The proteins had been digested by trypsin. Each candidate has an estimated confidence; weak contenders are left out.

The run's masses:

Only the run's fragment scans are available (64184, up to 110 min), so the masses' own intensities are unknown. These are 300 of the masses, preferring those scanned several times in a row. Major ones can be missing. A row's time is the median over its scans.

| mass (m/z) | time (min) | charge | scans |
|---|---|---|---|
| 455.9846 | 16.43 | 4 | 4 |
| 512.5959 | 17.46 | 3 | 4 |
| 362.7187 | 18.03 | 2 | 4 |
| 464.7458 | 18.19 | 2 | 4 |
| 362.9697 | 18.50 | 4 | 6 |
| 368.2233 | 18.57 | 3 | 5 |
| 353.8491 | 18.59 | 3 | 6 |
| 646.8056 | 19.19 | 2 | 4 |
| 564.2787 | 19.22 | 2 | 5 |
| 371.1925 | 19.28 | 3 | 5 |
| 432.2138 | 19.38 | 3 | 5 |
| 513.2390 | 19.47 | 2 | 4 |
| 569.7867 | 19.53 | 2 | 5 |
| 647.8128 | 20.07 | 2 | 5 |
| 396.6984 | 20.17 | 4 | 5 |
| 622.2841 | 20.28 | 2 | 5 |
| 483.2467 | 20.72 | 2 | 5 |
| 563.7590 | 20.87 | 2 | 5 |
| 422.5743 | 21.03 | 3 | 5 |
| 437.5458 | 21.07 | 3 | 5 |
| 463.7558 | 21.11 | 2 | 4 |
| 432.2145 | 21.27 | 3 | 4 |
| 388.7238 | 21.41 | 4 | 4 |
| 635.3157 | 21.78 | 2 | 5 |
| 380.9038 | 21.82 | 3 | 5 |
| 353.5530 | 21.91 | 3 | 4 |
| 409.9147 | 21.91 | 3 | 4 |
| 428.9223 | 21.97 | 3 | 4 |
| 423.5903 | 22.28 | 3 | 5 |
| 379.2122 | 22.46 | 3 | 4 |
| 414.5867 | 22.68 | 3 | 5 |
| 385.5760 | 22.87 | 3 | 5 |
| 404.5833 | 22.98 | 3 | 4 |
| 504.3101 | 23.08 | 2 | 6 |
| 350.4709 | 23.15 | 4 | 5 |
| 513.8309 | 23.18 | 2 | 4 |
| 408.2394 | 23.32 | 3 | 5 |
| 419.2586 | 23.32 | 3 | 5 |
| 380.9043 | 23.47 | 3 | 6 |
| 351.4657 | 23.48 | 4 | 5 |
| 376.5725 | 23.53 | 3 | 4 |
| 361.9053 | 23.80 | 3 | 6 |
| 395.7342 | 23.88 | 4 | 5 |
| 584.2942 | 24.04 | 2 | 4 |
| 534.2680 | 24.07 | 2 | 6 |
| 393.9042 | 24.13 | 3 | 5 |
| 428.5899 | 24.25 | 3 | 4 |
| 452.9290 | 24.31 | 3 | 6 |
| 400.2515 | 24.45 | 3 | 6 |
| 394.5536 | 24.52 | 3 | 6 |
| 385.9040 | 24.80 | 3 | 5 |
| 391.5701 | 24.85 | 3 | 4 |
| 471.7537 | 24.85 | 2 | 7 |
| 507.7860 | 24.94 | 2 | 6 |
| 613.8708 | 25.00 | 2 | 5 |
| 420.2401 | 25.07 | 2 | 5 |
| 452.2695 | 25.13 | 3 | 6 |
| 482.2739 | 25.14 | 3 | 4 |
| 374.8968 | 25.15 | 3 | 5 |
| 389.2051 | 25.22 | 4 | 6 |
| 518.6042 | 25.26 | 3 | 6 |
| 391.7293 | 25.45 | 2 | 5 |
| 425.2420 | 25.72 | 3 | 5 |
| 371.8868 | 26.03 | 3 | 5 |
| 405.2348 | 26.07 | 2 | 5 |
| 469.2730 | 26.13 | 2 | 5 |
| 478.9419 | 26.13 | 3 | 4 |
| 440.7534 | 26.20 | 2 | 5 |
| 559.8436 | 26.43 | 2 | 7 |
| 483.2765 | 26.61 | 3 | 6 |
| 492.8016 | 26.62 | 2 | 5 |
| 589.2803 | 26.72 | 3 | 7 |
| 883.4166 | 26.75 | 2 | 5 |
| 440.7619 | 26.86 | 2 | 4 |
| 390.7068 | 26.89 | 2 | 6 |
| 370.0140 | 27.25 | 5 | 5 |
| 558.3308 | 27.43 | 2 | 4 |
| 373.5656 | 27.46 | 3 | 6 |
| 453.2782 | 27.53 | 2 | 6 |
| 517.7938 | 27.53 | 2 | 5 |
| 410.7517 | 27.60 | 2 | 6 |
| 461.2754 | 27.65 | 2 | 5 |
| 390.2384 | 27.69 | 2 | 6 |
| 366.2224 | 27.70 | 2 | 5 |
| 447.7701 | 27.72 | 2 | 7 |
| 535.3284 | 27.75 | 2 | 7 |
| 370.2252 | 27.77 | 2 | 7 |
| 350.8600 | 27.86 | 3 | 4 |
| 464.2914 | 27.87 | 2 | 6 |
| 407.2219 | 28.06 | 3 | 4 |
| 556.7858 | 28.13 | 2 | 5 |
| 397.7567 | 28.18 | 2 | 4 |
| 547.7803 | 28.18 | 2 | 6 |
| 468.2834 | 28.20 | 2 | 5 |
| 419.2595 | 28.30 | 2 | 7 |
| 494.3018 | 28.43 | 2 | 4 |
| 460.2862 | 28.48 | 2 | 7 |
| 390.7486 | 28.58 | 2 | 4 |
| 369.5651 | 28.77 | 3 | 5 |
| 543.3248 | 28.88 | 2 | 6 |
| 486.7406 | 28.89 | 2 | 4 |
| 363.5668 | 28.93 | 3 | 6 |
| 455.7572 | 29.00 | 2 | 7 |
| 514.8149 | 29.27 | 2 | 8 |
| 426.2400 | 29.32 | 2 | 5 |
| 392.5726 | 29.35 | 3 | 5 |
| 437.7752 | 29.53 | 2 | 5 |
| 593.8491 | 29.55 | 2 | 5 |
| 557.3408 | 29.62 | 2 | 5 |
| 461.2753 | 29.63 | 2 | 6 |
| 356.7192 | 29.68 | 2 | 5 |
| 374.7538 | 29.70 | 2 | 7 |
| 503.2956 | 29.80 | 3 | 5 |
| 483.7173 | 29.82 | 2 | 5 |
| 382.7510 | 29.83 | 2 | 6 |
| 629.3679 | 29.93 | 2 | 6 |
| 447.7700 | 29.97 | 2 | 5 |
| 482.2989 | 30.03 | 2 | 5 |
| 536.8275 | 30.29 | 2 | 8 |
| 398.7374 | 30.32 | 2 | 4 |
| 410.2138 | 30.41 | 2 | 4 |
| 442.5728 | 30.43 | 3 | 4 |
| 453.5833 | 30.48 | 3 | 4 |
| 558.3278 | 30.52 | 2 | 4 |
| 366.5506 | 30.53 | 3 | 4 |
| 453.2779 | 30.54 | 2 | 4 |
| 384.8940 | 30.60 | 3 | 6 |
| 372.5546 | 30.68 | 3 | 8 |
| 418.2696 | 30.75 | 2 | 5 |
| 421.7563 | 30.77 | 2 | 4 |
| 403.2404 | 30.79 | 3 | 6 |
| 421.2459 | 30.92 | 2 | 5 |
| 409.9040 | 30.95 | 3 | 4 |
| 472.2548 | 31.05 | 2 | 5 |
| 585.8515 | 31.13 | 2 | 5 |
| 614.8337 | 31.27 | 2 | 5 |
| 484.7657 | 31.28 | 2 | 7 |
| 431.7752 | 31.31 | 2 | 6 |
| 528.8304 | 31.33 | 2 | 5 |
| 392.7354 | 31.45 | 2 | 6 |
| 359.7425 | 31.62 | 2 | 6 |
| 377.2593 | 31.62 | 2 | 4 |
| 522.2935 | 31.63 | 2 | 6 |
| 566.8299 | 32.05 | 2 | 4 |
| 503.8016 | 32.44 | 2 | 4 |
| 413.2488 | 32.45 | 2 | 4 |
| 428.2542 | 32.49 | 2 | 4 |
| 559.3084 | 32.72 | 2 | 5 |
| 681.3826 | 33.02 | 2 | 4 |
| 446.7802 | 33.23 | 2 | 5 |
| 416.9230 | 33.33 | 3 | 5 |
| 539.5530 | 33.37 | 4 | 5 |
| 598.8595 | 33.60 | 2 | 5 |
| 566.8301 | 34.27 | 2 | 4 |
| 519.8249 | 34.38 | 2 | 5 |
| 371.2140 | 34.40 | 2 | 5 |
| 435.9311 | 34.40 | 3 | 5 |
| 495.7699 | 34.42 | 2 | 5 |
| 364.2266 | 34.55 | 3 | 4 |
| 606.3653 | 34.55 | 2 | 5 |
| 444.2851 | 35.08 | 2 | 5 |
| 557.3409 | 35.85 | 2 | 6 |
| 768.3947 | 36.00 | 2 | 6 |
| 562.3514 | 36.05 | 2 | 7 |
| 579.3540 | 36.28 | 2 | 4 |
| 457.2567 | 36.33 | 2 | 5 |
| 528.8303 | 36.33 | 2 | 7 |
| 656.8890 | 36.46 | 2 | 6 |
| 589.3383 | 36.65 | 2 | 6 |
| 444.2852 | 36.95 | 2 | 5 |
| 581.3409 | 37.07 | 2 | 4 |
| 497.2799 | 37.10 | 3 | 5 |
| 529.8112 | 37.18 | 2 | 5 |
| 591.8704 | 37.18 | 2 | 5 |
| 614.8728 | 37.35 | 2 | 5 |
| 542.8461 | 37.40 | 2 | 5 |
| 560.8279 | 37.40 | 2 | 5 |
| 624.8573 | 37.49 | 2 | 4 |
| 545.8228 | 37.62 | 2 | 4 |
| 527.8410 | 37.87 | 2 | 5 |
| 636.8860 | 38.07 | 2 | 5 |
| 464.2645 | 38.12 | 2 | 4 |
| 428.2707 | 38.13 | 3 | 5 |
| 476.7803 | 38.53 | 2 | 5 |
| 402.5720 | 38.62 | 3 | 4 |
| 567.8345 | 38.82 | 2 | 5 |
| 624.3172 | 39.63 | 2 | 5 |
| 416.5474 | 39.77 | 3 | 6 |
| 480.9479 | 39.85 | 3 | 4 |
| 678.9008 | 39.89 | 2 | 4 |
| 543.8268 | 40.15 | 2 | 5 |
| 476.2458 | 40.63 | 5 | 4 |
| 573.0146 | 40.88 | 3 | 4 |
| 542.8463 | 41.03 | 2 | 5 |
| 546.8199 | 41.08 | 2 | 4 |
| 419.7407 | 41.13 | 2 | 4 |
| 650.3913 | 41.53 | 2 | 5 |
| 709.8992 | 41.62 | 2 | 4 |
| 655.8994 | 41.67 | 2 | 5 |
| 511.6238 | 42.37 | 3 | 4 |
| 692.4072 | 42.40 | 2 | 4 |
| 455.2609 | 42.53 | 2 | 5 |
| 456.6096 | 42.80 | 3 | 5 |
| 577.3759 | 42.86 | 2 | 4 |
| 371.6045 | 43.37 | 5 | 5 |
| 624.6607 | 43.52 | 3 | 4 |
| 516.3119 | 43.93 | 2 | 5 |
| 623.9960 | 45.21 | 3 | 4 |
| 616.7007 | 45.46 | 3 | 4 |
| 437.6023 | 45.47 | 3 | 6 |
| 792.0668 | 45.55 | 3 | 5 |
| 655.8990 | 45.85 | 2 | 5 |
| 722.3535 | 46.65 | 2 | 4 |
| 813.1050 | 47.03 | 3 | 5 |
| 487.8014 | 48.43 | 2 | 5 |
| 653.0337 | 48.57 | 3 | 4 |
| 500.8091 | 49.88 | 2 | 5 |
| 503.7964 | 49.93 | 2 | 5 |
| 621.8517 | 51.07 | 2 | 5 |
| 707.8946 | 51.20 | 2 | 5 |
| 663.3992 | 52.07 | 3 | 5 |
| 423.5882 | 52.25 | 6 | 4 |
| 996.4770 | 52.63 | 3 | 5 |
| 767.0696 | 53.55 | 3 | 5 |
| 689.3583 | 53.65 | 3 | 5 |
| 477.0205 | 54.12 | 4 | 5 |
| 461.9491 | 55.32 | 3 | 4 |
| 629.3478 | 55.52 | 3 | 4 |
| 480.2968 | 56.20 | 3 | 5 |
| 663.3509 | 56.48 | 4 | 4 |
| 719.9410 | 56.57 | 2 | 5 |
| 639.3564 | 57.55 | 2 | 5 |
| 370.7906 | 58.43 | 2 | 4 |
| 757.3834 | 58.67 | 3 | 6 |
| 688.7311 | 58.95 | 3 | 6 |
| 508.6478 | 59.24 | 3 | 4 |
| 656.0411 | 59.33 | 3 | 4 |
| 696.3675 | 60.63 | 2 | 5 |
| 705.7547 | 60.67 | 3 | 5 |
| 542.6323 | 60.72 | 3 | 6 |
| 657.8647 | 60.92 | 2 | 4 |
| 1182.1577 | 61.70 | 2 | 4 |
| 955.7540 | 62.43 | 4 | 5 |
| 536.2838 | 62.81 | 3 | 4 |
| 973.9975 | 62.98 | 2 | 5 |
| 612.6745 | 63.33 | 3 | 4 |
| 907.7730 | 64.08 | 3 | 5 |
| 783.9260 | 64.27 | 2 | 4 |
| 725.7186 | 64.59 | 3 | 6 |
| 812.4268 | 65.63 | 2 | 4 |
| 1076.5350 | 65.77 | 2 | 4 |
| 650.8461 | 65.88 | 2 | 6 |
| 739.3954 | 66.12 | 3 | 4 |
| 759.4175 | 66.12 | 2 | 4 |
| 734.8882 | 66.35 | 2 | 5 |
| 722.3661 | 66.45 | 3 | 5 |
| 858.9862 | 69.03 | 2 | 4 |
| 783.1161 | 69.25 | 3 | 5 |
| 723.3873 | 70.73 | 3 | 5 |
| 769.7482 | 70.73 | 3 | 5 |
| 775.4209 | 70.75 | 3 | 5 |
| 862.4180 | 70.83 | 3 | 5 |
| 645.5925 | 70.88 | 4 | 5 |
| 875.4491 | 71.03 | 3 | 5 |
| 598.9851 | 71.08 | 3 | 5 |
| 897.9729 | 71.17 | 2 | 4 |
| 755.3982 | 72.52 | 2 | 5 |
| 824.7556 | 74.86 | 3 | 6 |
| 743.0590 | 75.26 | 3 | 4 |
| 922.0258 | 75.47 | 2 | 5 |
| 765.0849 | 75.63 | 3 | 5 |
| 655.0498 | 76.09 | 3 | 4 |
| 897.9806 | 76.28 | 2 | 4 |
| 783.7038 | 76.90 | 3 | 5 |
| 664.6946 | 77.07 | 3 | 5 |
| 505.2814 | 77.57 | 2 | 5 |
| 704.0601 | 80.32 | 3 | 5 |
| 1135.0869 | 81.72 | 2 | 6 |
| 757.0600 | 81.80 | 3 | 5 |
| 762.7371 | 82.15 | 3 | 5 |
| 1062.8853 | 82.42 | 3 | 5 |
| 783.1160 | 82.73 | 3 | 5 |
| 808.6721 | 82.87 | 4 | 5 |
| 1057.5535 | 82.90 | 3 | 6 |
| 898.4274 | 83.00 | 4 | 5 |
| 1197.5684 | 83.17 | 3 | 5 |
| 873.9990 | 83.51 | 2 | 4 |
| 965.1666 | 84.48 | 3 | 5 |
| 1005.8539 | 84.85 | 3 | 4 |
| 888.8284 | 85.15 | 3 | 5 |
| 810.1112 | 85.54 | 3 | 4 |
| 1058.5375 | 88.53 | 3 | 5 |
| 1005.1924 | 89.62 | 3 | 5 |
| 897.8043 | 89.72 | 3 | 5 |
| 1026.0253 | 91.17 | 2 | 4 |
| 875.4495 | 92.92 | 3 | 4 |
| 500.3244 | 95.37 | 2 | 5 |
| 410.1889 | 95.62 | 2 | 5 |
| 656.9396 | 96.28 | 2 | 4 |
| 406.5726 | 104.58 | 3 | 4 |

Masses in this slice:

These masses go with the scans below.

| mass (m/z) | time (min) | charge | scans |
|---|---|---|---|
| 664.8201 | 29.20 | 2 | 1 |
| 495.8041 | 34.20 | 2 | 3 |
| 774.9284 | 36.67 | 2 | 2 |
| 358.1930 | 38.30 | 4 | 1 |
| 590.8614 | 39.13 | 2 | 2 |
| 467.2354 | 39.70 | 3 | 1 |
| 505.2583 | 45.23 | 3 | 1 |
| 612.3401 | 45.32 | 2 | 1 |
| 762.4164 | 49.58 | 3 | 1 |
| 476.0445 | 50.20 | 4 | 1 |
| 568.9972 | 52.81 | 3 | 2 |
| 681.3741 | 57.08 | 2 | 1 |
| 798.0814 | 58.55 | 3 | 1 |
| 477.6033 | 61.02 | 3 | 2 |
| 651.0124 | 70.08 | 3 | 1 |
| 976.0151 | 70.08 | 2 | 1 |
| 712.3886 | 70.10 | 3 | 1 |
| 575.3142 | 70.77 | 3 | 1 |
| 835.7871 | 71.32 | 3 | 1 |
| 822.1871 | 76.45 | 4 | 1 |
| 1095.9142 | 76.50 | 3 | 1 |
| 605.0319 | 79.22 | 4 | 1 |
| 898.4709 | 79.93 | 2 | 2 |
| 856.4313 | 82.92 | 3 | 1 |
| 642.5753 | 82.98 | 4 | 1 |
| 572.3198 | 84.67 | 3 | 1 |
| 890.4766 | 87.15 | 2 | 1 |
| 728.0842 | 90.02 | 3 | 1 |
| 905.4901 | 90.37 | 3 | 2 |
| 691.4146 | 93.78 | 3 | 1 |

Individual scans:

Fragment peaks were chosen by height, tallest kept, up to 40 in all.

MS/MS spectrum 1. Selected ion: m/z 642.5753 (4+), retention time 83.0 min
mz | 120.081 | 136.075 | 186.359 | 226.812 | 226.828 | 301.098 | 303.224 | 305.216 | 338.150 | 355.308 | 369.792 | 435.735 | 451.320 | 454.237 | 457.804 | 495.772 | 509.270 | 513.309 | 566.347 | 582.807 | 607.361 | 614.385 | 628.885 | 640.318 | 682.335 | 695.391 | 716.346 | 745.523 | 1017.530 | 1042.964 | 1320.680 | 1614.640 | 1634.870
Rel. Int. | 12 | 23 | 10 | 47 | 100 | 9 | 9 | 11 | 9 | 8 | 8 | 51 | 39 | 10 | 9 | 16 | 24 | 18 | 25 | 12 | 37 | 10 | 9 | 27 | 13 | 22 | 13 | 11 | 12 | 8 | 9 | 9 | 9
Peak annotations:
mz,ion
451.320,y1 +K[TMTpro]
566.347,y2 +D
695.391,y3 +E
513.309,b2 +[TMTpro]-HA
435.735,b5++ +IED
1017.530,b6 +F
509.270,b6++
582.807,b7++ +F
640.318,b8++ +D
120.081,immonium F
136.075,immonium Y
305.216,whole tag
Peptide matches:
1) [TMTpro]-HAIEDFFDTSYELEDK[TMTpro] [99%]

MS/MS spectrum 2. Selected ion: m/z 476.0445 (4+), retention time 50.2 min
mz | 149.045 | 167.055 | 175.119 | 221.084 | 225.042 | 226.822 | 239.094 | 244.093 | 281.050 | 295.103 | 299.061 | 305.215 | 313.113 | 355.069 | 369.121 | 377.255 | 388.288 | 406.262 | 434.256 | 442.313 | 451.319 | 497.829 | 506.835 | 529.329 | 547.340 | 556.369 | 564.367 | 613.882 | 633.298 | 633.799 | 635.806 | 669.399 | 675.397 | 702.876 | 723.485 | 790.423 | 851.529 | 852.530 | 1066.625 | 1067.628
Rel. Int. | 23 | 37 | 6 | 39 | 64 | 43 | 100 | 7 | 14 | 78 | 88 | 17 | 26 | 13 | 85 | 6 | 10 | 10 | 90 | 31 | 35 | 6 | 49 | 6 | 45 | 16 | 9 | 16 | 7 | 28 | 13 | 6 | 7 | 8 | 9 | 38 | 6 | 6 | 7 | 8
Peak annotations:
mz,ion
451.319,y1 +K[TMTpro]
442.313,y2++ +K[TMTpro]
506.835,y3++ +E
556.369,y4++ +V
613.882,y5++ +D
434.256,b1 +[TMTpro]-E
547.340,b2 +I
675.397,b3 +Q
790.423,b4 +D
497.829,y3-H2O++
669.399,y6-NH3++
529.329,b2-H2O
406.262,a1
305.215,whole tag
Peptide matches:
1) [TMTpro]-EIQDVEK[TMTpro]K[TMTpro] [99%]

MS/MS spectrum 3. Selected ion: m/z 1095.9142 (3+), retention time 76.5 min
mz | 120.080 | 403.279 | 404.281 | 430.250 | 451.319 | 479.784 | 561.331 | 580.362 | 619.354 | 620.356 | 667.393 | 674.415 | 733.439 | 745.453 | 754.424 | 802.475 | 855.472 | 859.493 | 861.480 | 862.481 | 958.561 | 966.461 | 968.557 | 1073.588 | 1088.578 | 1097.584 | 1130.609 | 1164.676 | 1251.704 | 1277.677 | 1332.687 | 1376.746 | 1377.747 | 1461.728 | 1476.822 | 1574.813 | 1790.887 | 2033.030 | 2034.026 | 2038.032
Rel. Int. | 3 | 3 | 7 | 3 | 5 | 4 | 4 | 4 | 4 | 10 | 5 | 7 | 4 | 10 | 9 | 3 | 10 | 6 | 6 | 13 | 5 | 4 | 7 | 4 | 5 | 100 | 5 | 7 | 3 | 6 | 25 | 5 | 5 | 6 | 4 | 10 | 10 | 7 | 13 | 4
Peak annotations:
mz,ion
451.319,y1 +K[TMTpro]
580.362,y2 +E
667.393,y3 +S
754.424,y4 +S
855.472,y5 +T
968.557,y6 +L
1164.676,y8 +PV
1251.704,y9 +S
561.331,b2 +[TMTpro]-QQ
674.415,b3 +L
745.453,b4 +A
802.475,b5 +G
859.493,b6 +G
958.561,b7 +V
1073.588,b8 +D
1130.609,b9 +G
1277.677,b10 +F
1376.746,b11 +V
120.080,immonium F
1377.747,b11 iso1
Peptide matches:
1) [TMTpro]-QQLAGGVDGFVVNGTTGESPVLTSSEK[TMTpro] [99%]

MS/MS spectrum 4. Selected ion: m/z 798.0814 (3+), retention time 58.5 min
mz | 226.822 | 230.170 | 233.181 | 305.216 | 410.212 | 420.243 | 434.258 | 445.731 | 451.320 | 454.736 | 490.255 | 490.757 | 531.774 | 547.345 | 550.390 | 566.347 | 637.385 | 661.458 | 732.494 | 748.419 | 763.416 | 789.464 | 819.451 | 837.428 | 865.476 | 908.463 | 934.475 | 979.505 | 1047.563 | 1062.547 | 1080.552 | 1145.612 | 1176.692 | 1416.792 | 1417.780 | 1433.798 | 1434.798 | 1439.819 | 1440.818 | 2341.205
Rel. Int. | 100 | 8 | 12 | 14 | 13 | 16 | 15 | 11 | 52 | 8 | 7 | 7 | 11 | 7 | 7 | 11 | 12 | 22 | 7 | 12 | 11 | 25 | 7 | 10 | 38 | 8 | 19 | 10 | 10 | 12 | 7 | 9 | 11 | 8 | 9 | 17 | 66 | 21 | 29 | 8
Peak annotations:
mz,ion
451.320,y1 +K[TMTpro]
566.347,y2 +D
637.385,y3 +A
865.476,y5 +PM
434.258,b1 +[TMTpro]-E
837.428,b6
908.463,b7 +A
979.505,b8 +A
1080.552,b9 +T
1062.547,b9-H2O
305.216,whole tag
Peptide matches:
1) [TMTpro]-ESTGTGAATFTAQPMADK[TMTpro] [99%]

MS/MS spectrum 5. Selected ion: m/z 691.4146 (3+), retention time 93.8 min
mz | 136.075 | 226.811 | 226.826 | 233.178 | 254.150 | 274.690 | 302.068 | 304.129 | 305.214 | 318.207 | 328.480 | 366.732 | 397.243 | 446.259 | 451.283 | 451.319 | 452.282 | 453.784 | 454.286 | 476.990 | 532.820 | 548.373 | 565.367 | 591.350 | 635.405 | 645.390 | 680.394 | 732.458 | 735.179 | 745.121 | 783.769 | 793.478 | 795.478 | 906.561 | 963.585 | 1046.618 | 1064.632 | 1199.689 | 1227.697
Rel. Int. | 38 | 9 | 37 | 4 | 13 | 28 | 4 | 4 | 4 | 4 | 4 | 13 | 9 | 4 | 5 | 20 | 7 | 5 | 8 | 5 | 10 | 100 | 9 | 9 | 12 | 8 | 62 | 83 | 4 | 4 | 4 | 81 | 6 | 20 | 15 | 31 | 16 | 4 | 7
Peak annotations:
mz,ion
451.319,y1 +K[TMTpro]
548.373,y2 +P
274.690,y2++
635.405,y3 +S
318.207,y3++
732.458,y4 +P
366.732,y4++
452.282,b1 +[TMTpro]-F
565.367,b2 +L
680.394,b3 +D
793.478,b4 +I
906.561,b5 +L
963.585,b6 +G
1064.632,b7 +T
1227.697,b8 +Y
1046.618,b7-H2O
136.075,immonium Y
305.214,whole tag
Peptide matches:
1) [TMTpro]-FLDILGTYIPSPK[TMTpro] [99%]

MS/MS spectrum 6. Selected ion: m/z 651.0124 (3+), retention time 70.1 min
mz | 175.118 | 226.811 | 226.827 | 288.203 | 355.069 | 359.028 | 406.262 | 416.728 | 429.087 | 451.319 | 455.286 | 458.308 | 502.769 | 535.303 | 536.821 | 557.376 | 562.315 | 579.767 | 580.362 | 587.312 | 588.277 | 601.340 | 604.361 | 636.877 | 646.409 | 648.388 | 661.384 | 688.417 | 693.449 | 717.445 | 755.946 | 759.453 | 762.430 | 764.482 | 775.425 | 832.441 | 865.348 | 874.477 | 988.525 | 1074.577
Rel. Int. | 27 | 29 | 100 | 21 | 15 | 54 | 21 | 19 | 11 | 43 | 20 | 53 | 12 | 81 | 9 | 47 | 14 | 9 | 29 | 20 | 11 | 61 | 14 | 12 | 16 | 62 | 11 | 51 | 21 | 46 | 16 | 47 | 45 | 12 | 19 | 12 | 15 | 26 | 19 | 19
Peak annotations:
mz,ion
175.118,y1 +R
288.203,y2 +L
458.308,y4 +GI
557.376,y5 +V
688.417,y6 +M
759.453,y7 +A
874.477,y8 +D
988.525,y9 +N
406.262,b1 +[TMTpro]-T
535.303,b2 +E
648.388,b3 +L
762.430,b4 +N
832.441,b5-NH3
Peptide matches:
1) [TMTpro]-TELNSNNDAMVGILR [99%]

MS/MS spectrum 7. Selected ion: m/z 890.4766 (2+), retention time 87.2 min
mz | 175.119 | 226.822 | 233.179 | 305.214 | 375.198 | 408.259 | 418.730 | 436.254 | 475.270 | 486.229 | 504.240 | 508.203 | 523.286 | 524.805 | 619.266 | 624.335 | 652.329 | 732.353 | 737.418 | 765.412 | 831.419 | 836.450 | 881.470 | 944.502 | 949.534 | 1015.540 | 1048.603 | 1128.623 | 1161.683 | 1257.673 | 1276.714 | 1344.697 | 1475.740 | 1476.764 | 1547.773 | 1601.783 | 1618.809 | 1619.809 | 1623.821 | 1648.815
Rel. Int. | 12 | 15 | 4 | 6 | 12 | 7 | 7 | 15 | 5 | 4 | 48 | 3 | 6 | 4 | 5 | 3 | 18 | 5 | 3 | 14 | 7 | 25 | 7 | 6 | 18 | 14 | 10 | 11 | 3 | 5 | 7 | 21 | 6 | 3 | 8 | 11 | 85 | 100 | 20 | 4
Peak annotations:
mz,ion
175.119,y1 +R
375.198,y3 +AE
504.240,y4 +E
619.266,y5 +D
732.353,y6 +L
831.419,y7 +V
944.502,y8 +I
1015.540,y9 +A
1128.623,y10 +I
1257.673,y11 +E
1344.697,y12 +S
436.254,b1 +[TMTpro]-M
523.286,b2 +S
652.329,b3 +E
765.412,b4 +I
836.450,b5 +A
949.534,b6 +I
1048.603,b7 +V
1161.683,b8 +L
1276.714,b9 +D
486.229,y4-H2O
408.259,a1
624.335,a3
737.418,a4
881.470,precursor-H2O++
305.214,whole tag
Peptide matches:
1) [TMTpro]-MSEIAIVLDEAER [99%]

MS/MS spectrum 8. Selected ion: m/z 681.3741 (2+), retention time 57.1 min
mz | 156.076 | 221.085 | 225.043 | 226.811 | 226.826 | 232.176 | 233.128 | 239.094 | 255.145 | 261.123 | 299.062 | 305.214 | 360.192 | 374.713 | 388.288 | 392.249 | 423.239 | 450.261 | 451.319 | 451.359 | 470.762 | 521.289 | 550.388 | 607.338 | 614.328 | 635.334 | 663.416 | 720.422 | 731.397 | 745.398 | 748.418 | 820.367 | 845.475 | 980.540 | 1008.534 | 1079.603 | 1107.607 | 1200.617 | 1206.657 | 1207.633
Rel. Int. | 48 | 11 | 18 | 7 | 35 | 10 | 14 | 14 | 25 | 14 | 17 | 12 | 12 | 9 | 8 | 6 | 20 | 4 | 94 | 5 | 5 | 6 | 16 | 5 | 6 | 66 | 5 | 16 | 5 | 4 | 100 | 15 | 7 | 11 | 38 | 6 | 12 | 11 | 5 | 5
Peak annotations:
mz,ion
156.076,y1 +H
255.145,y2 +V
614.328,y5 +PYV
392.249,b1 +[TMTpro]-S
521.289,b2 +E
635.334,b3 +N
748.418,b4 +L
845.475,b5 +P
1008.534,b6 +Y
1107.607,b7 +V
1206.657,b8 +V
731.397,b4-NH3
607.338,a3
720.422,a4
980.540,a6
1079.603,a7
233.128,int PY-CO
261.123,int PY
360.192,int PYV
305.214,whole tag
Peptide matches:
1) [TMTpro]-SENLPYVVH [99%]

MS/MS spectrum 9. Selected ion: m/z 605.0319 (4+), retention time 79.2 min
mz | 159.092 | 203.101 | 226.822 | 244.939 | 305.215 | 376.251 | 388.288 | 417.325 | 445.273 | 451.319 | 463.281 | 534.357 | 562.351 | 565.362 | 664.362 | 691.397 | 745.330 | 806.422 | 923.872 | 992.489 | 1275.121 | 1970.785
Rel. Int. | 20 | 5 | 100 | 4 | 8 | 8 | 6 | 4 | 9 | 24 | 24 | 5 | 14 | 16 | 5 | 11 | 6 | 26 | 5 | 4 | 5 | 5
Peak annotations: none
Peptide matches: unknown

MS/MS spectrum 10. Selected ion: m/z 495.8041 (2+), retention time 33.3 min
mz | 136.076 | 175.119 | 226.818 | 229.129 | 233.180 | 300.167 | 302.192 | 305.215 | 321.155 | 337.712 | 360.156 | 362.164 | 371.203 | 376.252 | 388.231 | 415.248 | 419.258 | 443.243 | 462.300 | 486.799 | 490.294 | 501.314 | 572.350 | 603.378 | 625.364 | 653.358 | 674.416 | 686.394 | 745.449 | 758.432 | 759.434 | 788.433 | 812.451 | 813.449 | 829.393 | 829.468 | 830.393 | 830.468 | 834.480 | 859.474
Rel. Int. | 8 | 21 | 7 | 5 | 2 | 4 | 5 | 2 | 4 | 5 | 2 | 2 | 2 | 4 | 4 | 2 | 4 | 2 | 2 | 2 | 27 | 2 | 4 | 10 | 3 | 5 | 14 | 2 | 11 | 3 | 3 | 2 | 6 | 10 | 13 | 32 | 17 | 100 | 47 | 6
Peak annotations:
mz,ion
175.119,y1 +R
388.231,y4 +AAA
501.314,y5 +I
572.350,y6 +A
419.258,b1 +[TMTpro]-N
490.294,b2 +A
603.378,b3 +I
674.416,b4 +A
745.449,b5 +A
229.129,y2-NH3
300.167,y3-NH3
371.203,y4-NH3
462.300,a2
486.799,precursor-H2O++
305.215,whole tag
Peptide matches:
1) [TMTpro]-NAIAAAR [99%]

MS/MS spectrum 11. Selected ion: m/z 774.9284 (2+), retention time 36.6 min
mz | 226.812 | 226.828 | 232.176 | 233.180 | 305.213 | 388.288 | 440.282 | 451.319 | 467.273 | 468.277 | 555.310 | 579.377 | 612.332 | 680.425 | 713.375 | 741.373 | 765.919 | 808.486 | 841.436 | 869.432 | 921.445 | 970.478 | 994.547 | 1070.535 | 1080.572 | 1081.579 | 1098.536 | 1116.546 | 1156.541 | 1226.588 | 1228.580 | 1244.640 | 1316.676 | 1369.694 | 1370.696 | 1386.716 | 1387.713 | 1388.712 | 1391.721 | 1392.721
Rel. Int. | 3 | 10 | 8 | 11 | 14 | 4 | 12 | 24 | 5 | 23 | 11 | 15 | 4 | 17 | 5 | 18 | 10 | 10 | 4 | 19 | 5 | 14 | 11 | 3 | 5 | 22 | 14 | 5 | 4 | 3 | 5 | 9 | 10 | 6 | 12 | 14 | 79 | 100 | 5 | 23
Peak annotations:
mz,ion
451.319,y1 +K[TMTpro]
579.377,y2 +Q
680.425,y3 +T
808.486,y4 +Q
994.547,y6 +GE
1081.579,y7 +S
468.277,b1 +[TMTpro]-Y
555.310,b2 +S
612.332,b3 +G
741.373,b4 +E
869.432,b5 +Q
970.478,b6 +T
1098.536,b7 +Q
440.282,a1
713.375,a4
841.436,a5
1070.535,a7
765.919,precursor-H2O++
305.213,whole tag
Peptide matches:
1) [TMTpro]-YSGEQTQK[TMTpro] [99%]

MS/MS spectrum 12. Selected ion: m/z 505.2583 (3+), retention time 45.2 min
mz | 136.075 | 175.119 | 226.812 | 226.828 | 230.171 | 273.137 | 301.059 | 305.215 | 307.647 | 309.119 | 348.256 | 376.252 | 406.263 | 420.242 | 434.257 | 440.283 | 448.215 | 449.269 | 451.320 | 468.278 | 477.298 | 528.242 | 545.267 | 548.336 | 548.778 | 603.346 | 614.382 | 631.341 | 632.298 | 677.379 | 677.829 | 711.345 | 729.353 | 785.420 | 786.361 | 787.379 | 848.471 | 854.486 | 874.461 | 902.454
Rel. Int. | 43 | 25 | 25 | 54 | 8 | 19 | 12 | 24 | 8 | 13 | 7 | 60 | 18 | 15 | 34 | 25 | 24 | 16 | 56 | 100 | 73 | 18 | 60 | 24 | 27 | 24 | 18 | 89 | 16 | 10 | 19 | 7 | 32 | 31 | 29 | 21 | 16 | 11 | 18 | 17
Peak annotations:
mz,ion
175.119,y1 +R
448.215,y4 +GSE
545.267,y5 +P
273.137,y5++
632.298,y6 +S
729.353,y7 +P
468.278,b1 +[TMTpro]-Y
631.341,b2 +Y
785.420,b4 +PG
528.242,y5-NH3
307.647,y6-H2O++
711.345,y7-H2O
440.283,a1
603.346,a2
136.075,immonium Y
305.215,whole tag
Peptide matches:
1) [TMTpro]-YYPGPSPGSER [99%]

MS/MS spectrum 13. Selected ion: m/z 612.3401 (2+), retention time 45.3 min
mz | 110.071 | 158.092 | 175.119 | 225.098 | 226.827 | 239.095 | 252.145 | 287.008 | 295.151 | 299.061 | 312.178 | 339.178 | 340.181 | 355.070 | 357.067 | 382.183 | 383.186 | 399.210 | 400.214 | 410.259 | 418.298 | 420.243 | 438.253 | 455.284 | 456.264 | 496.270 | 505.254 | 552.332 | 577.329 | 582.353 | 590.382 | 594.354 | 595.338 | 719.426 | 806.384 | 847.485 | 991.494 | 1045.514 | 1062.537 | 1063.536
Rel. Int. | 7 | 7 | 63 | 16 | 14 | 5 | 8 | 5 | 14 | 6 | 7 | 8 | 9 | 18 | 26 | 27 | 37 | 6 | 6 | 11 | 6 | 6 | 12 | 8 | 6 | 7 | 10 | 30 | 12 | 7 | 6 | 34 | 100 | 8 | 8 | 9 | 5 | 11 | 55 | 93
Peak annotations:
mz,ion
175.119,y1 +R
505.254,y4 +QMA
806.384,y7 +TAE
418.298,b1 +[TMTpro]-I
590.382,b3 +TA
719.426,b4 +E
847.485,b5 +Q
158.092,y1-NH3
Peptide matches:
1) [TMTpro]-ITAEQMAR [99%]

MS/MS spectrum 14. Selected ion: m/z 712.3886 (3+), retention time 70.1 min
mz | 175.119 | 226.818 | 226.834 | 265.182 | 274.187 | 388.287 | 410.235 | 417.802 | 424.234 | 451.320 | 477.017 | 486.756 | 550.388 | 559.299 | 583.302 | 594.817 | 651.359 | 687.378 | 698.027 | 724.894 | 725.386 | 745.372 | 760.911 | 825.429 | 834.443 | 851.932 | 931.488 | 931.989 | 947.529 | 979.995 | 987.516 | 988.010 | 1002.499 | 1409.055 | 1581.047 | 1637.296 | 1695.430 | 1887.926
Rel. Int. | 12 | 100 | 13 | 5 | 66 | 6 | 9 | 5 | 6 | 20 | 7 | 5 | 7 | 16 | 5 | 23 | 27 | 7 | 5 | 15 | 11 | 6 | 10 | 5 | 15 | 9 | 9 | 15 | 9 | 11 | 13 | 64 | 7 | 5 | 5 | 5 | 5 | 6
Peak annotations:
mz,ion
175.119,y1 +R
274.187,y2 +V
687.378,y6
834.443,y7 +F
947.529,y8 +L
424.234,b4++
559.299,b7++ +AAQ
594.817,b8++ +A
651.359,b9++ +L
724.894,b10++ +F
931.488,b14++
486.756,b6-NH3++
931.989,b14++ iso1
Peptide matches:
1) [TMTpro]-QREEAAQALFALNDVR [99%]

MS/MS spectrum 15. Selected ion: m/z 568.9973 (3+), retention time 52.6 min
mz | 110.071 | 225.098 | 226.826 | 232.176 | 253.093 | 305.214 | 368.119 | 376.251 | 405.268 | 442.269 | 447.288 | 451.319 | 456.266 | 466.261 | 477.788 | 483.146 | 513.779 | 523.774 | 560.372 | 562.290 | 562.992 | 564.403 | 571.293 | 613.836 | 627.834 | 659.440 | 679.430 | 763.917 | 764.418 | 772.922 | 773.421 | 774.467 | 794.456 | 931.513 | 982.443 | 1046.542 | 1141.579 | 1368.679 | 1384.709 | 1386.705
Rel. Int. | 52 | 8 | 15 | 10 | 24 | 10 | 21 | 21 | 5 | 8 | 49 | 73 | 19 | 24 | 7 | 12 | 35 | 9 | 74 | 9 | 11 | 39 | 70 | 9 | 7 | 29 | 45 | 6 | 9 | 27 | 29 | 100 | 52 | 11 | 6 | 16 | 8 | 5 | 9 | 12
Peak annotations:
mz,ion
451.319,y1 +K[TMTpro]
564.403,y2 +I
679.430,y3 +N[Deamidated]
794.456,y4 +D
931.513,y5 +H
466.261,y5++
1046.542,y6 +D
523.774,y6++
376.251,b1 +[TMTpro]-A
447.288,b2 +A
560.372,b3 +L
659.440,b4 +V
774.467,b5 +D
456.266,b6++ +H
513.779,b7++ +D
1141.579,b8 +N[Deamidated]
571.293,b8++
627.834,b9++ +I
562.290,b8-H2O++
562.992,precursor-H2O+++
225.098,int DH-CO
253.093,int DH
368.119,int DHD
483.146,int DHDN[Deamidated]
110.071,immonium H
305.214,whole tag
Peptide matches:
1) [TMTpro]-AALVDHDN[Deamidated]IK[TMTpro] [99%]

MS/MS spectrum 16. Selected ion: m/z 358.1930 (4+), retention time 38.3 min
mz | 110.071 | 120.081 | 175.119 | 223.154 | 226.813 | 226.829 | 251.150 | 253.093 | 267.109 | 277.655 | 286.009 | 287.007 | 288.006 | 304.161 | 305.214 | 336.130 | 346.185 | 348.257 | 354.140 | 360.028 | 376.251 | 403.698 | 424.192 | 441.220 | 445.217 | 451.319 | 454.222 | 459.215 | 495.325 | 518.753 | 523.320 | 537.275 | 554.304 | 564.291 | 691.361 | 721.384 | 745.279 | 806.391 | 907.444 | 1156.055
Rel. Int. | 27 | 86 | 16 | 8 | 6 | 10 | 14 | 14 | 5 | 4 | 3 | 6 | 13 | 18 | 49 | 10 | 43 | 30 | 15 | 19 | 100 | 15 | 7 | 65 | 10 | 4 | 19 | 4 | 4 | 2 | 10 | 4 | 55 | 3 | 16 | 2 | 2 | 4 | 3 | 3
Peak annotations:
mz,ion
175.119,y1 +R
304.161,y2 +E
441.220,y3 +H
554.304,y4 +L
277.655,y4++
691.361,y5 +H
346.185,y5++
806.391,y6 +D
403.698,y6++
907.444,y7 +T
454.222,y7++
376.251,b1 +[TMTpro]-A
523.320,b2 +F
424.192,y3-NH3
537.275,y4-NH3
445.217,y7-H2O++
518.753,y8-H2O++
721.384,b4-H2O
348.257,a1
495.325,a2
223.154,int HL-CO
251.150,int HL
253.093,int DH
267.109,int HE
336.130,int TDH-H2O
354.140,int TDH
110.071,immonium H
120.081,immonium F
305.214,whole tag
Peptide matches:
1) [TMTpro]-AFTDHLHER [99%]

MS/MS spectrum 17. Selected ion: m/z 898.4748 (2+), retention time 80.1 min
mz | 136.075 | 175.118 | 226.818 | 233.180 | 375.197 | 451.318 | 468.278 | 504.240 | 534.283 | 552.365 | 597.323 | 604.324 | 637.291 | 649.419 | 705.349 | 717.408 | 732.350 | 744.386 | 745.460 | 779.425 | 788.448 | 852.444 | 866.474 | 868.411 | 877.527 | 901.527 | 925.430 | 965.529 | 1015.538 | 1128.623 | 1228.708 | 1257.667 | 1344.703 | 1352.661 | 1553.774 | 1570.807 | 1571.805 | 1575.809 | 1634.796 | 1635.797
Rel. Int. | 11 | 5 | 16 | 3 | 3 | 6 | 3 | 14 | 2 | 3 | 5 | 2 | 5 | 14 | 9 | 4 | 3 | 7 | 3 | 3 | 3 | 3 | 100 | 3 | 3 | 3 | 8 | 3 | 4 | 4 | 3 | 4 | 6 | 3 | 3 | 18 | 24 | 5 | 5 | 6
Relative to scan 7, the neutral mass is about 16.00 Da heavier. Shared peaks include that scan's y1, y3, y4, y6, y9, y10, y11 and y12. Moved by the same mass: that scan's b5 to 852.444, b6 to 965.529.
Peak annotations:
mz,ion
175.118,y1 +R
375.197,y3 +AE
504.240,y4 +E
732.350,y6 +LD
1015.538,y9 +AIV
1128.623,y10 +I
1257.667,y11 +E
1344.703,y12 +S
852.444,b5
965.529,b6 +I
604.324,b3-CH4SO
717.408,b4-CH4SO
788.448,b5-CH4SO
901.527,b6-CH4SO
1228.708,b9-CH4SO
866.474,precursor-CH4SO++
Peptide matches:
1) [TMTpro]-M[Oxidation]SEIAIVLDEAER [90%]

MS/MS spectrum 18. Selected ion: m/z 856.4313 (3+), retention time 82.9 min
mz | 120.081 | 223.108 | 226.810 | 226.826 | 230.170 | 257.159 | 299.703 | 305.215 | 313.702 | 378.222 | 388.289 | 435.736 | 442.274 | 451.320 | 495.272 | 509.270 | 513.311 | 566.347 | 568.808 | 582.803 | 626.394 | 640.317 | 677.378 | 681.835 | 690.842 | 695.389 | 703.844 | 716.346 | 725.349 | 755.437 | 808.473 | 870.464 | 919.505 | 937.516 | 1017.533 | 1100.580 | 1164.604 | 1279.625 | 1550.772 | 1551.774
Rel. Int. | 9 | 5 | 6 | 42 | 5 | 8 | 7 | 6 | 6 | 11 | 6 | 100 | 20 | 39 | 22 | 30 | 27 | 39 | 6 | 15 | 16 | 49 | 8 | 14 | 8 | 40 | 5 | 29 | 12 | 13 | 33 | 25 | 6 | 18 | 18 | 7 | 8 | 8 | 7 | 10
Same neutral mass as scan 1, in a different charge state and at about the same time. Recurring here: that scan's b5++, b6, b6++, b7++, b8++, y1, y2 and y3.
Peak annotations:
mz,ion
451.320,y1 +K[TMTpro]
566.347,y2 +D
695.389,y3 +E
808.473,y4 +L
937.516,y5 +E
1100.580,y6 +Y
442.274,b1 +[TMTpro]-H
513.311,b2 +A
257.159,b2++
626.394,b3 +I
313.702,b3++
755.437,b4 +E
378.222,b4++
870.464,b5 +D
435.736,b5++
1017.533,b6 +F
509.270,b6++
1164.604,b7 +F
582.803,b7++
1279.625,b8 +D
640.317,b8++
690.842,b9++ +T
677.378,y3-H2O
919.505,y5-H2O
681.835,b9-H2O++
725.349,b10-H2O++
120.081,immonium F
305.215,whole tag
Peptide matches:
1) [TMTpro]-HAIEDFFDTSYELEDK[TMTpro] [99%]

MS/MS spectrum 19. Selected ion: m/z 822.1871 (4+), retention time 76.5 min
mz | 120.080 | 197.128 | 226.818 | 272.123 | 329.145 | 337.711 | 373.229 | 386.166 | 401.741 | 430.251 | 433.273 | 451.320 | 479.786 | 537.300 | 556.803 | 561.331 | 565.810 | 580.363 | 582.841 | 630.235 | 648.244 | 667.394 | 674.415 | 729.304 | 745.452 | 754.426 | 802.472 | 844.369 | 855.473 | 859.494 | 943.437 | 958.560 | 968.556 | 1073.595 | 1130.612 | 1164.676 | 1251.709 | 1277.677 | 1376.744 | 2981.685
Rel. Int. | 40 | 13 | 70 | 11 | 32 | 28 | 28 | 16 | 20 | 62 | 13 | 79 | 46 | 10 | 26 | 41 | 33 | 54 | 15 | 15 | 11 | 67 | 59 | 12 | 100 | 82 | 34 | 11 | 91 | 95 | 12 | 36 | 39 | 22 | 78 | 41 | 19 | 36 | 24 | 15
The same neutral mass as scan 3, in a different charge state and at about the same time. The peaks in common include scan 3's y1, y2, y3, y4, y5, y6, y8 and y9.
Peak annotations:
mz,ion
451.320,y1 +K[TMTpro]
580.363,y2 +E
667.394,y3 +S
754.426,y4 +S
855.473,y5 +T
968.556,y6 +L
1164.676,y8 +PV
582.841,y8++
1251.709,y9 +S
433.273,b1 +[TMTpro]-Q
561.331,b2 +Q
674.415,b3 +L
745.452,b4 +A
802.472,b5 +G
859.494,b6 +G
958.560,b7 +V
1073.595,b8 +D
1130.612,b9 +G
1277.677,b10 +F
1376.744,b11 +V
197.128,int PV
272.123,int GVD
329.145,int GGVD
120.080,immonium F
Peptide matches:
1) [TMTpro]-QQLAGGVDGFVVNGTTGESPVLTSSEK[TMTpro] [90%]

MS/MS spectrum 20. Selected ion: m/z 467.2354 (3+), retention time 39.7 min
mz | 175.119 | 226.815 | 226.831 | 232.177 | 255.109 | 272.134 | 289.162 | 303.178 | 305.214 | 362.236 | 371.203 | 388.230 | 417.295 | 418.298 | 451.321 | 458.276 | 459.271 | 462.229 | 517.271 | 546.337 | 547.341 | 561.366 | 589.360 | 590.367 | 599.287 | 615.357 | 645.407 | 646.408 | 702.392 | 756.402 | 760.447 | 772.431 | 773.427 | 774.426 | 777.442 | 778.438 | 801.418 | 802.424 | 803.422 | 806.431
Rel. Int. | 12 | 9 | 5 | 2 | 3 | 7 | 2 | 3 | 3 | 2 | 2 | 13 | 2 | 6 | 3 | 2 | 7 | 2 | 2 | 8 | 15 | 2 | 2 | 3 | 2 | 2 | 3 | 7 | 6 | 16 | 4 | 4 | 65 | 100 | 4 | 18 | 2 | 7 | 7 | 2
Peak annotations:
mz,ion
175.119,y1 +R
462.229,y4 +ETG
599.287,y5 +H
615.357,b2 +[TMTpro]-YF
801.418,b4 +AD
305.214,whole tag
Peptide matches:
1) [TMTpro]-YFADHETGR [50%]
2) something else [50%]

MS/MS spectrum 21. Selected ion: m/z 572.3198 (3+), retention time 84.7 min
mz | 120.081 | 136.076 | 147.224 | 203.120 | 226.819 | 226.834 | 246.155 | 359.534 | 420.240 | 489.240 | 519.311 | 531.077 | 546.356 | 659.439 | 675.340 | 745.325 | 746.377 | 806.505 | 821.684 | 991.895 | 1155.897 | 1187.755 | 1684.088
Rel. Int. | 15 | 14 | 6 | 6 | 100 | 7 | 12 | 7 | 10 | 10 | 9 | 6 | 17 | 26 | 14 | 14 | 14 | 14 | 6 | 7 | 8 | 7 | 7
Peak annotations:
mz,ion
246.155,y2 +AR
489.240,y5 +GAD
675.340,y7 +SV
746.377,y8 +A
546.356,b3 +[TMTpro]-ALG
659.439,b4 +L
806.505,b5 +F
120.081,immonium F
136.076,immonium Y
Peptide matches:
1) [TMTpro]-ALGLFYASVGADAR [99%]

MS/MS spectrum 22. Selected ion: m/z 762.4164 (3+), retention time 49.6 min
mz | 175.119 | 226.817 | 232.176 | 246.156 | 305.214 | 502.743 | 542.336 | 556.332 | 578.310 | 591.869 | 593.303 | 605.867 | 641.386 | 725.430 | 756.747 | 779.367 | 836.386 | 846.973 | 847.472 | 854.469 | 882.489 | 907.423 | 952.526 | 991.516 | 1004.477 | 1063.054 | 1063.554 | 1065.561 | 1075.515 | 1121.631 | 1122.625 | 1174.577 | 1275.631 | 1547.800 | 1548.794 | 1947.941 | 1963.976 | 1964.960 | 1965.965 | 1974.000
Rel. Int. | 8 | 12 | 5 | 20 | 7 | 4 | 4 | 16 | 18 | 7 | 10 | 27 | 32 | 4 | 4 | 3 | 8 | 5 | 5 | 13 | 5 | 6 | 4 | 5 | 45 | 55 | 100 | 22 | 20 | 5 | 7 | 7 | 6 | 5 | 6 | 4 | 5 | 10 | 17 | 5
Peak annotations:
mz,ion
175.119,y1 +R
246.156,y2 +A
593.303,y5 +AFE
779.367,y7 +GE
836.386,y8 +G
907.423,y9 +A
1004.477,y10 +P
502.743,y10++
1075.515,y11 +A
1174.577,y12 +V
1275.631,y13 +T
854.469,y14++ +K[TMTpro]
578.310,b3 +[TMTpro]-GTD
556.332,b5++ +K[TMTpro]T
605.867,b6++ +V
641.386,b7++ +A
725.430,b9++ +PA
846.973,b12++ +GGE
882.489,b13++ +A
756.747,precursor-NH3+++
305.214,whole tag
847.472,b12++ iso1
Peptide matches:
1) [TMTpro]-GTDK[TMTpro]TVAPAGGEAFEAR [99%]

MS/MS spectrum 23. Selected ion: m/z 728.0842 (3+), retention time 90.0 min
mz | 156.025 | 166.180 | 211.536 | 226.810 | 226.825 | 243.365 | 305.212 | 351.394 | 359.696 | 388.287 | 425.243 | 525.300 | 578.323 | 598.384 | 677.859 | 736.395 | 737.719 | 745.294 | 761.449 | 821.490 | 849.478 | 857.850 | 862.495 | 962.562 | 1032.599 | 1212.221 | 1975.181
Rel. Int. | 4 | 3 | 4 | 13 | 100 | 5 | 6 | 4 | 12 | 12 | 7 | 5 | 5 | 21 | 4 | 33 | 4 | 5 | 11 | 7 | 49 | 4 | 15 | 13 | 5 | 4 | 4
Peak annotations:
mz,ion
598.384,y2 +K[TMTpro]F
761.449,y3 +Y
862.495,y4 +T
1032.599,y6 +GI
578.323,b2 +[TMTpro]-SW
736.395,b4 +TG
849.478,b5 +L
962.562,b6 +I
305.212,whole tag
Peptide matches:
1) [TMTpro]-SWTGLISTGITYK[TMTpro]F [99%]

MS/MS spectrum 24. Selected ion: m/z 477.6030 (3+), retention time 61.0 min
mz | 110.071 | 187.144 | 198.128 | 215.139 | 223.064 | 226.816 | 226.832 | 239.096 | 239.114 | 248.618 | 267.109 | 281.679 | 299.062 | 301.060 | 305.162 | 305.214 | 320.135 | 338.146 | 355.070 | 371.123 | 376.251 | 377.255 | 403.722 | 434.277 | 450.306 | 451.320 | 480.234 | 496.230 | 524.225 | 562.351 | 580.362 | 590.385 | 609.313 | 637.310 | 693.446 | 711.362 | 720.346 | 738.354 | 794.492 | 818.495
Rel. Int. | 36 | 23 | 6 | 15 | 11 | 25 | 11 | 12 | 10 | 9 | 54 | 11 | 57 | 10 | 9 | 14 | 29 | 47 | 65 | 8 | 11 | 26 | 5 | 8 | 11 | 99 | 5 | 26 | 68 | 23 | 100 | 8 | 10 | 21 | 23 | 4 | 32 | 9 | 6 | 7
Peak annotations:
mz,ion
451.320,y1 +K[TMTpro]
580.362,y2 +E
693.446,y3 +L
794.492,y4 +T
267.109,b2 +HE
338.146,b3 +A
524.225,b4 +W
637.310,b5 +I
738.354,b6 +T
562.351,y2-H2O
281.679,y2-H2O++
320.135,b3-H2O
720.346,b6-H2O
239.114,a2
496.230,a4
609.313,a5
187.144,int IT-CO
215.139,int IT
110.071,immonium H
305.214,whole tag
Peptide matches:
1) HEAWITLEK[TMTpro] [99%]

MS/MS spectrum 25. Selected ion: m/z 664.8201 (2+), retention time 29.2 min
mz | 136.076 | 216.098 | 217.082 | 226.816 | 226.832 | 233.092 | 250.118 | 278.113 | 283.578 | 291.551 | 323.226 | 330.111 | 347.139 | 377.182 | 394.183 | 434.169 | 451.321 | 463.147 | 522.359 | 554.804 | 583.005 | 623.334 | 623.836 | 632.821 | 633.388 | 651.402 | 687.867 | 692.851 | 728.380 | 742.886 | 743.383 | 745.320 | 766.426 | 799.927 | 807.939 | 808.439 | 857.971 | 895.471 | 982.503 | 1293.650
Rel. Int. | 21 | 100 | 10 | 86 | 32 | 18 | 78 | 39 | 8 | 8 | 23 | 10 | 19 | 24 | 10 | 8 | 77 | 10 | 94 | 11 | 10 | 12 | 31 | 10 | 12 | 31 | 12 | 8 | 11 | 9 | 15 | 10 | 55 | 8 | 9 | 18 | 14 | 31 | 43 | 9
Peak annotations:
mz,ion
451.321,y1 +K[TMTpro]
522.359,y2 +A
651.402,y3 +E
766.426,y4 +D
895.471,y5 +E
982.503,y6 +S
216.098,b2 +TN
347.139,b3 +M
434.169,b4 +S
633.388,y3-H2O
330.111,b3-NH3
217.082,int SE
463.147,int MSED
Peptide matches:
1) TNMSEDEAK[TMTpro] [99%]

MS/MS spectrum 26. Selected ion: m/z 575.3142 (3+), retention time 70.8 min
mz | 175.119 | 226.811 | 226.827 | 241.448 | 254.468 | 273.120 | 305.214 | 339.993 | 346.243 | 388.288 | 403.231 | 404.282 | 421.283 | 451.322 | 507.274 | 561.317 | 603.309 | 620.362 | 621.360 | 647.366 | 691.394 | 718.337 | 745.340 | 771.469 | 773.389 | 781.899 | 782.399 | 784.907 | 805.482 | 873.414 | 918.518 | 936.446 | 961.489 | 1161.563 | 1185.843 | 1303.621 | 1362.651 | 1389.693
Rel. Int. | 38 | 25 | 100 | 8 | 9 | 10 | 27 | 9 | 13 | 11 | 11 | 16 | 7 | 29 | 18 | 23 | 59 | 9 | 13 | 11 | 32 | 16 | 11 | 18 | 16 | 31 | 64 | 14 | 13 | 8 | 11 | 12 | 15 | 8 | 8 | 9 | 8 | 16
Peak annotations:
mz,ion
175.119,y1 +R
403.231,y3 +LD
603.309,y5 +AE
718.337,y6 +D
936.446,y8 +FA
404.282,b1 +[TMTpro]-V
561.317,b7++
273.120,y2-NH3
1303.621,y11-NH3
771.469,b4-NH3
305.214,whole tag
Peptide matches:
1) [TMTpro]-VLRDFADAELDR [99%]

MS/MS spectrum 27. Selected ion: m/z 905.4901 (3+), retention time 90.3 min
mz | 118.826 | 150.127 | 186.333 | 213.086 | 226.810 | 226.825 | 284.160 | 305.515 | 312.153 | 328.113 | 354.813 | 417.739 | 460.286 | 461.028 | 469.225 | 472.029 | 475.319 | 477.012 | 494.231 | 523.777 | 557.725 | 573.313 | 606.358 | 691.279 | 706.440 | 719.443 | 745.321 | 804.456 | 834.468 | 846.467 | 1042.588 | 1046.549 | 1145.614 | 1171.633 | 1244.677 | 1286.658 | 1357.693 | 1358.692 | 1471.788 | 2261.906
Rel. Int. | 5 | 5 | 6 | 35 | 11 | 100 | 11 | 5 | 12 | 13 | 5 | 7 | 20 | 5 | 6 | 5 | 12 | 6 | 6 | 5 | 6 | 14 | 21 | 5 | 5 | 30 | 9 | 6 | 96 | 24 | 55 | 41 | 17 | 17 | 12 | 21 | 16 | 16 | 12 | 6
Peak annotations:
mz,ion
460.286,y4
846.467,y8
1042.588,y10 +PV
1171.633,y11 +E
1286.658,y12 +D
1357.693,y13 +A
475.319,b2 +[TMTpro]-GL
606.358,b3 +M
719.443,b4 +L
834.468,b5 +D
1046.549,b7 +PD
1145.614,b8 +V
1244.677,b9 +V
213.086,int DP
284.160,int PVS
312.153,int PDV
328.113,int DPD
1358.692,y13 iso1
Peptide matches:
1) [TMTpro]-GLMLDPDVVIADEPVSALDVSVR [99%]

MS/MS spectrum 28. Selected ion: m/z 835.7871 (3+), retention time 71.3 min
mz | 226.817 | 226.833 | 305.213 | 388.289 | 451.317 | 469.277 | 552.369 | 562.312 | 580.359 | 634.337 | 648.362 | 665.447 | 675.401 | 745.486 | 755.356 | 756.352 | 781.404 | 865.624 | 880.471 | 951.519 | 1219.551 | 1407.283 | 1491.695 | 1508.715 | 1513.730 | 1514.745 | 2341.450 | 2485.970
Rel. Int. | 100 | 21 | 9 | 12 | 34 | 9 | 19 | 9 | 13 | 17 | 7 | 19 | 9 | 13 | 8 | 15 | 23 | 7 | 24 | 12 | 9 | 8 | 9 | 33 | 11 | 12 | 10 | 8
Peak annotations:
mz,ion
451.317,y1 +K[TMTpro]
552.369,y2 +T
665.447,y3 +L
648.362,y9++
634.337,b3 +[TMTpro]-EEA
781.404,b4 +F
880.471,b5 +V
951.519,b6 +A
305.213,whole tag
Peptide matches:
1) [TMTpro]-EEAFVATGTPTDGM[Oxidation]ILTK[TMTpro] [90%]

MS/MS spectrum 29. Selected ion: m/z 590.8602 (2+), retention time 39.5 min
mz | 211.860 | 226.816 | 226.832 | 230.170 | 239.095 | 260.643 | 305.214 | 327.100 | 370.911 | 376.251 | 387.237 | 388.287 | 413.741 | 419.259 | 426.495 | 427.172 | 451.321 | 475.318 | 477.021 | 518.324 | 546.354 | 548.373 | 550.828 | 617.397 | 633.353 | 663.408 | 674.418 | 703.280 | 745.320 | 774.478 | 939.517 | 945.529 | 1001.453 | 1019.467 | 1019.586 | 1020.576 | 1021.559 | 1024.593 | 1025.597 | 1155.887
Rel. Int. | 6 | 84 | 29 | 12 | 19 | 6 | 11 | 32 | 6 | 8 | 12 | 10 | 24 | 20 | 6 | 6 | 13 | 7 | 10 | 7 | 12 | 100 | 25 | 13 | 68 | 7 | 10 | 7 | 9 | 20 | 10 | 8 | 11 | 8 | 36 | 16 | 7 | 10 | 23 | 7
Peak annotations: none
Peptide matches: no reliable match

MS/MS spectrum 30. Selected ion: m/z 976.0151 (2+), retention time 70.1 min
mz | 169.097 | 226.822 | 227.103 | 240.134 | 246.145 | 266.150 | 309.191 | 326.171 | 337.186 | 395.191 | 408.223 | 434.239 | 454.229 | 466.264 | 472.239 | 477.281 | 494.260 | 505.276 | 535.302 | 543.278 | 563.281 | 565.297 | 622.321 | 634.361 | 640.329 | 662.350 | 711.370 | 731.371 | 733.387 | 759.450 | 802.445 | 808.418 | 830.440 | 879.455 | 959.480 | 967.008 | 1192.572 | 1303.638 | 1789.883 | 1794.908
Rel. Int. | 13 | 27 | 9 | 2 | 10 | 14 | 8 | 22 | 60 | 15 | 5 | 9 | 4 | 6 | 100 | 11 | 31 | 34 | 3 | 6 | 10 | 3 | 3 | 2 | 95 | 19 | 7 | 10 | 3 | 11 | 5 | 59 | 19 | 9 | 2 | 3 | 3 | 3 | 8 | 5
Peak annotations:
mz,ion
759.450,y7
1303.638,y12
535.302,b2 +[TMTpro]-TE
1192.572,b8
543.278,y10-NH3++
967.008,precursor-H2O++
Peptide matches:
1) [TMTpro]-TELNSNNDAMVGILR [60%]
2) something else [40%]

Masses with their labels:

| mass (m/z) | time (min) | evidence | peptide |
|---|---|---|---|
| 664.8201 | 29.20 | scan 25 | TNMSEDEAK[TMTpro] |
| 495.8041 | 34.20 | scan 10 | [TMTpro]-NAIAAAR |
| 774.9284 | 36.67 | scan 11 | [TMTpro]-YSGEQTQK[TMTpro] |
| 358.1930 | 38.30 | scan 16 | [TMTpro]-AFTDHLHER |
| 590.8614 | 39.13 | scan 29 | no label |
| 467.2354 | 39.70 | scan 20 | [TMTpro]-YFADHETGR (uncertain) |
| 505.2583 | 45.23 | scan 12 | [TMTpro]-YYPGPSPGSER |
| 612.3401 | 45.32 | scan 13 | [TMTpro]-ITAEQMAR |
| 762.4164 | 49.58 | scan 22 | [TMTpro]-GTDK[TMTpro]TVAPAGGEAFEAR |
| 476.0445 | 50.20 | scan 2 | [TMTpro]-EIQDVEK[TMTpro]K[TMTpro] |
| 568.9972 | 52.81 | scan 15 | [TMTpro]-AALVDHDN[Deamidated]IK[TMTpro] |
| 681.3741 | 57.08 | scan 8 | [TMTpro]-SENLPYVVH |
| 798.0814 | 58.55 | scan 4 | [TMTpro]-ESTGTGAATFTAQPMADK[TMTpro] |
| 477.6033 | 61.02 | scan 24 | HEAWITLEK[TMTpro] |
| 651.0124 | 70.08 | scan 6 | [TMTpro]-TELNSNNDAMVGILR |
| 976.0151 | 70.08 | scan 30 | [TMTpro]-TELNSNNDAMVGILR (uncertain) |
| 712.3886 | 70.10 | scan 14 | [TMTpro]-QREEAAQALFALNDVR |
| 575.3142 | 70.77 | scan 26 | [TMTpro]-VLRDFADAELDR |
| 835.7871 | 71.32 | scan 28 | [TMTpro]-EEAFVATGTPTDGM[Oxidation]ILTK[TMTpro] |
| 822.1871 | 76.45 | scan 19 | [TMTpro]-QQLAGGVDGFVVNGTTGESPVLTSSEK[TMTpro] |
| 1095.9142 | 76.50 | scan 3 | [TMTpro]-QQLAGGVDGFVVNGTTGESPVLTSSEK[TMTpro] |
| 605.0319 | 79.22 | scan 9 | no label |
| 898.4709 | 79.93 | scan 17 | [TMTpro]-M[Oxidation]SEIAIVLDEAER |
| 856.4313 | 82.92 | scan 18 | [TMTpro]-HAIEDFFDTSYELEDK[TMTpro] |
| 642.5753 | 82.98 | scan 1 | [TMTpro]-HAIEDFFDTSYELEDK[TMTpro] |
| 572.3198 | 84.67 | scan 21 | [TMTpro]-ALGLFYASVGADAR |
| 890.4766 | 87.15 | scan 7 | [TMTpro]-MSEIAIVLDEAER |
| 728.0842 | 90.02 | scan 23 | [TMTpro]-SWTGLISTGITYK[TMTpro]F |
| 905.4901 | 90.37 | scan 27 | [TMTpro]-GLMLDPDVVIADEPVSALDVSVR |
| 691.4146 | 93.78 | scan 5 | [TMTpro]-FLDILGTYIPSPK[TMTpro] |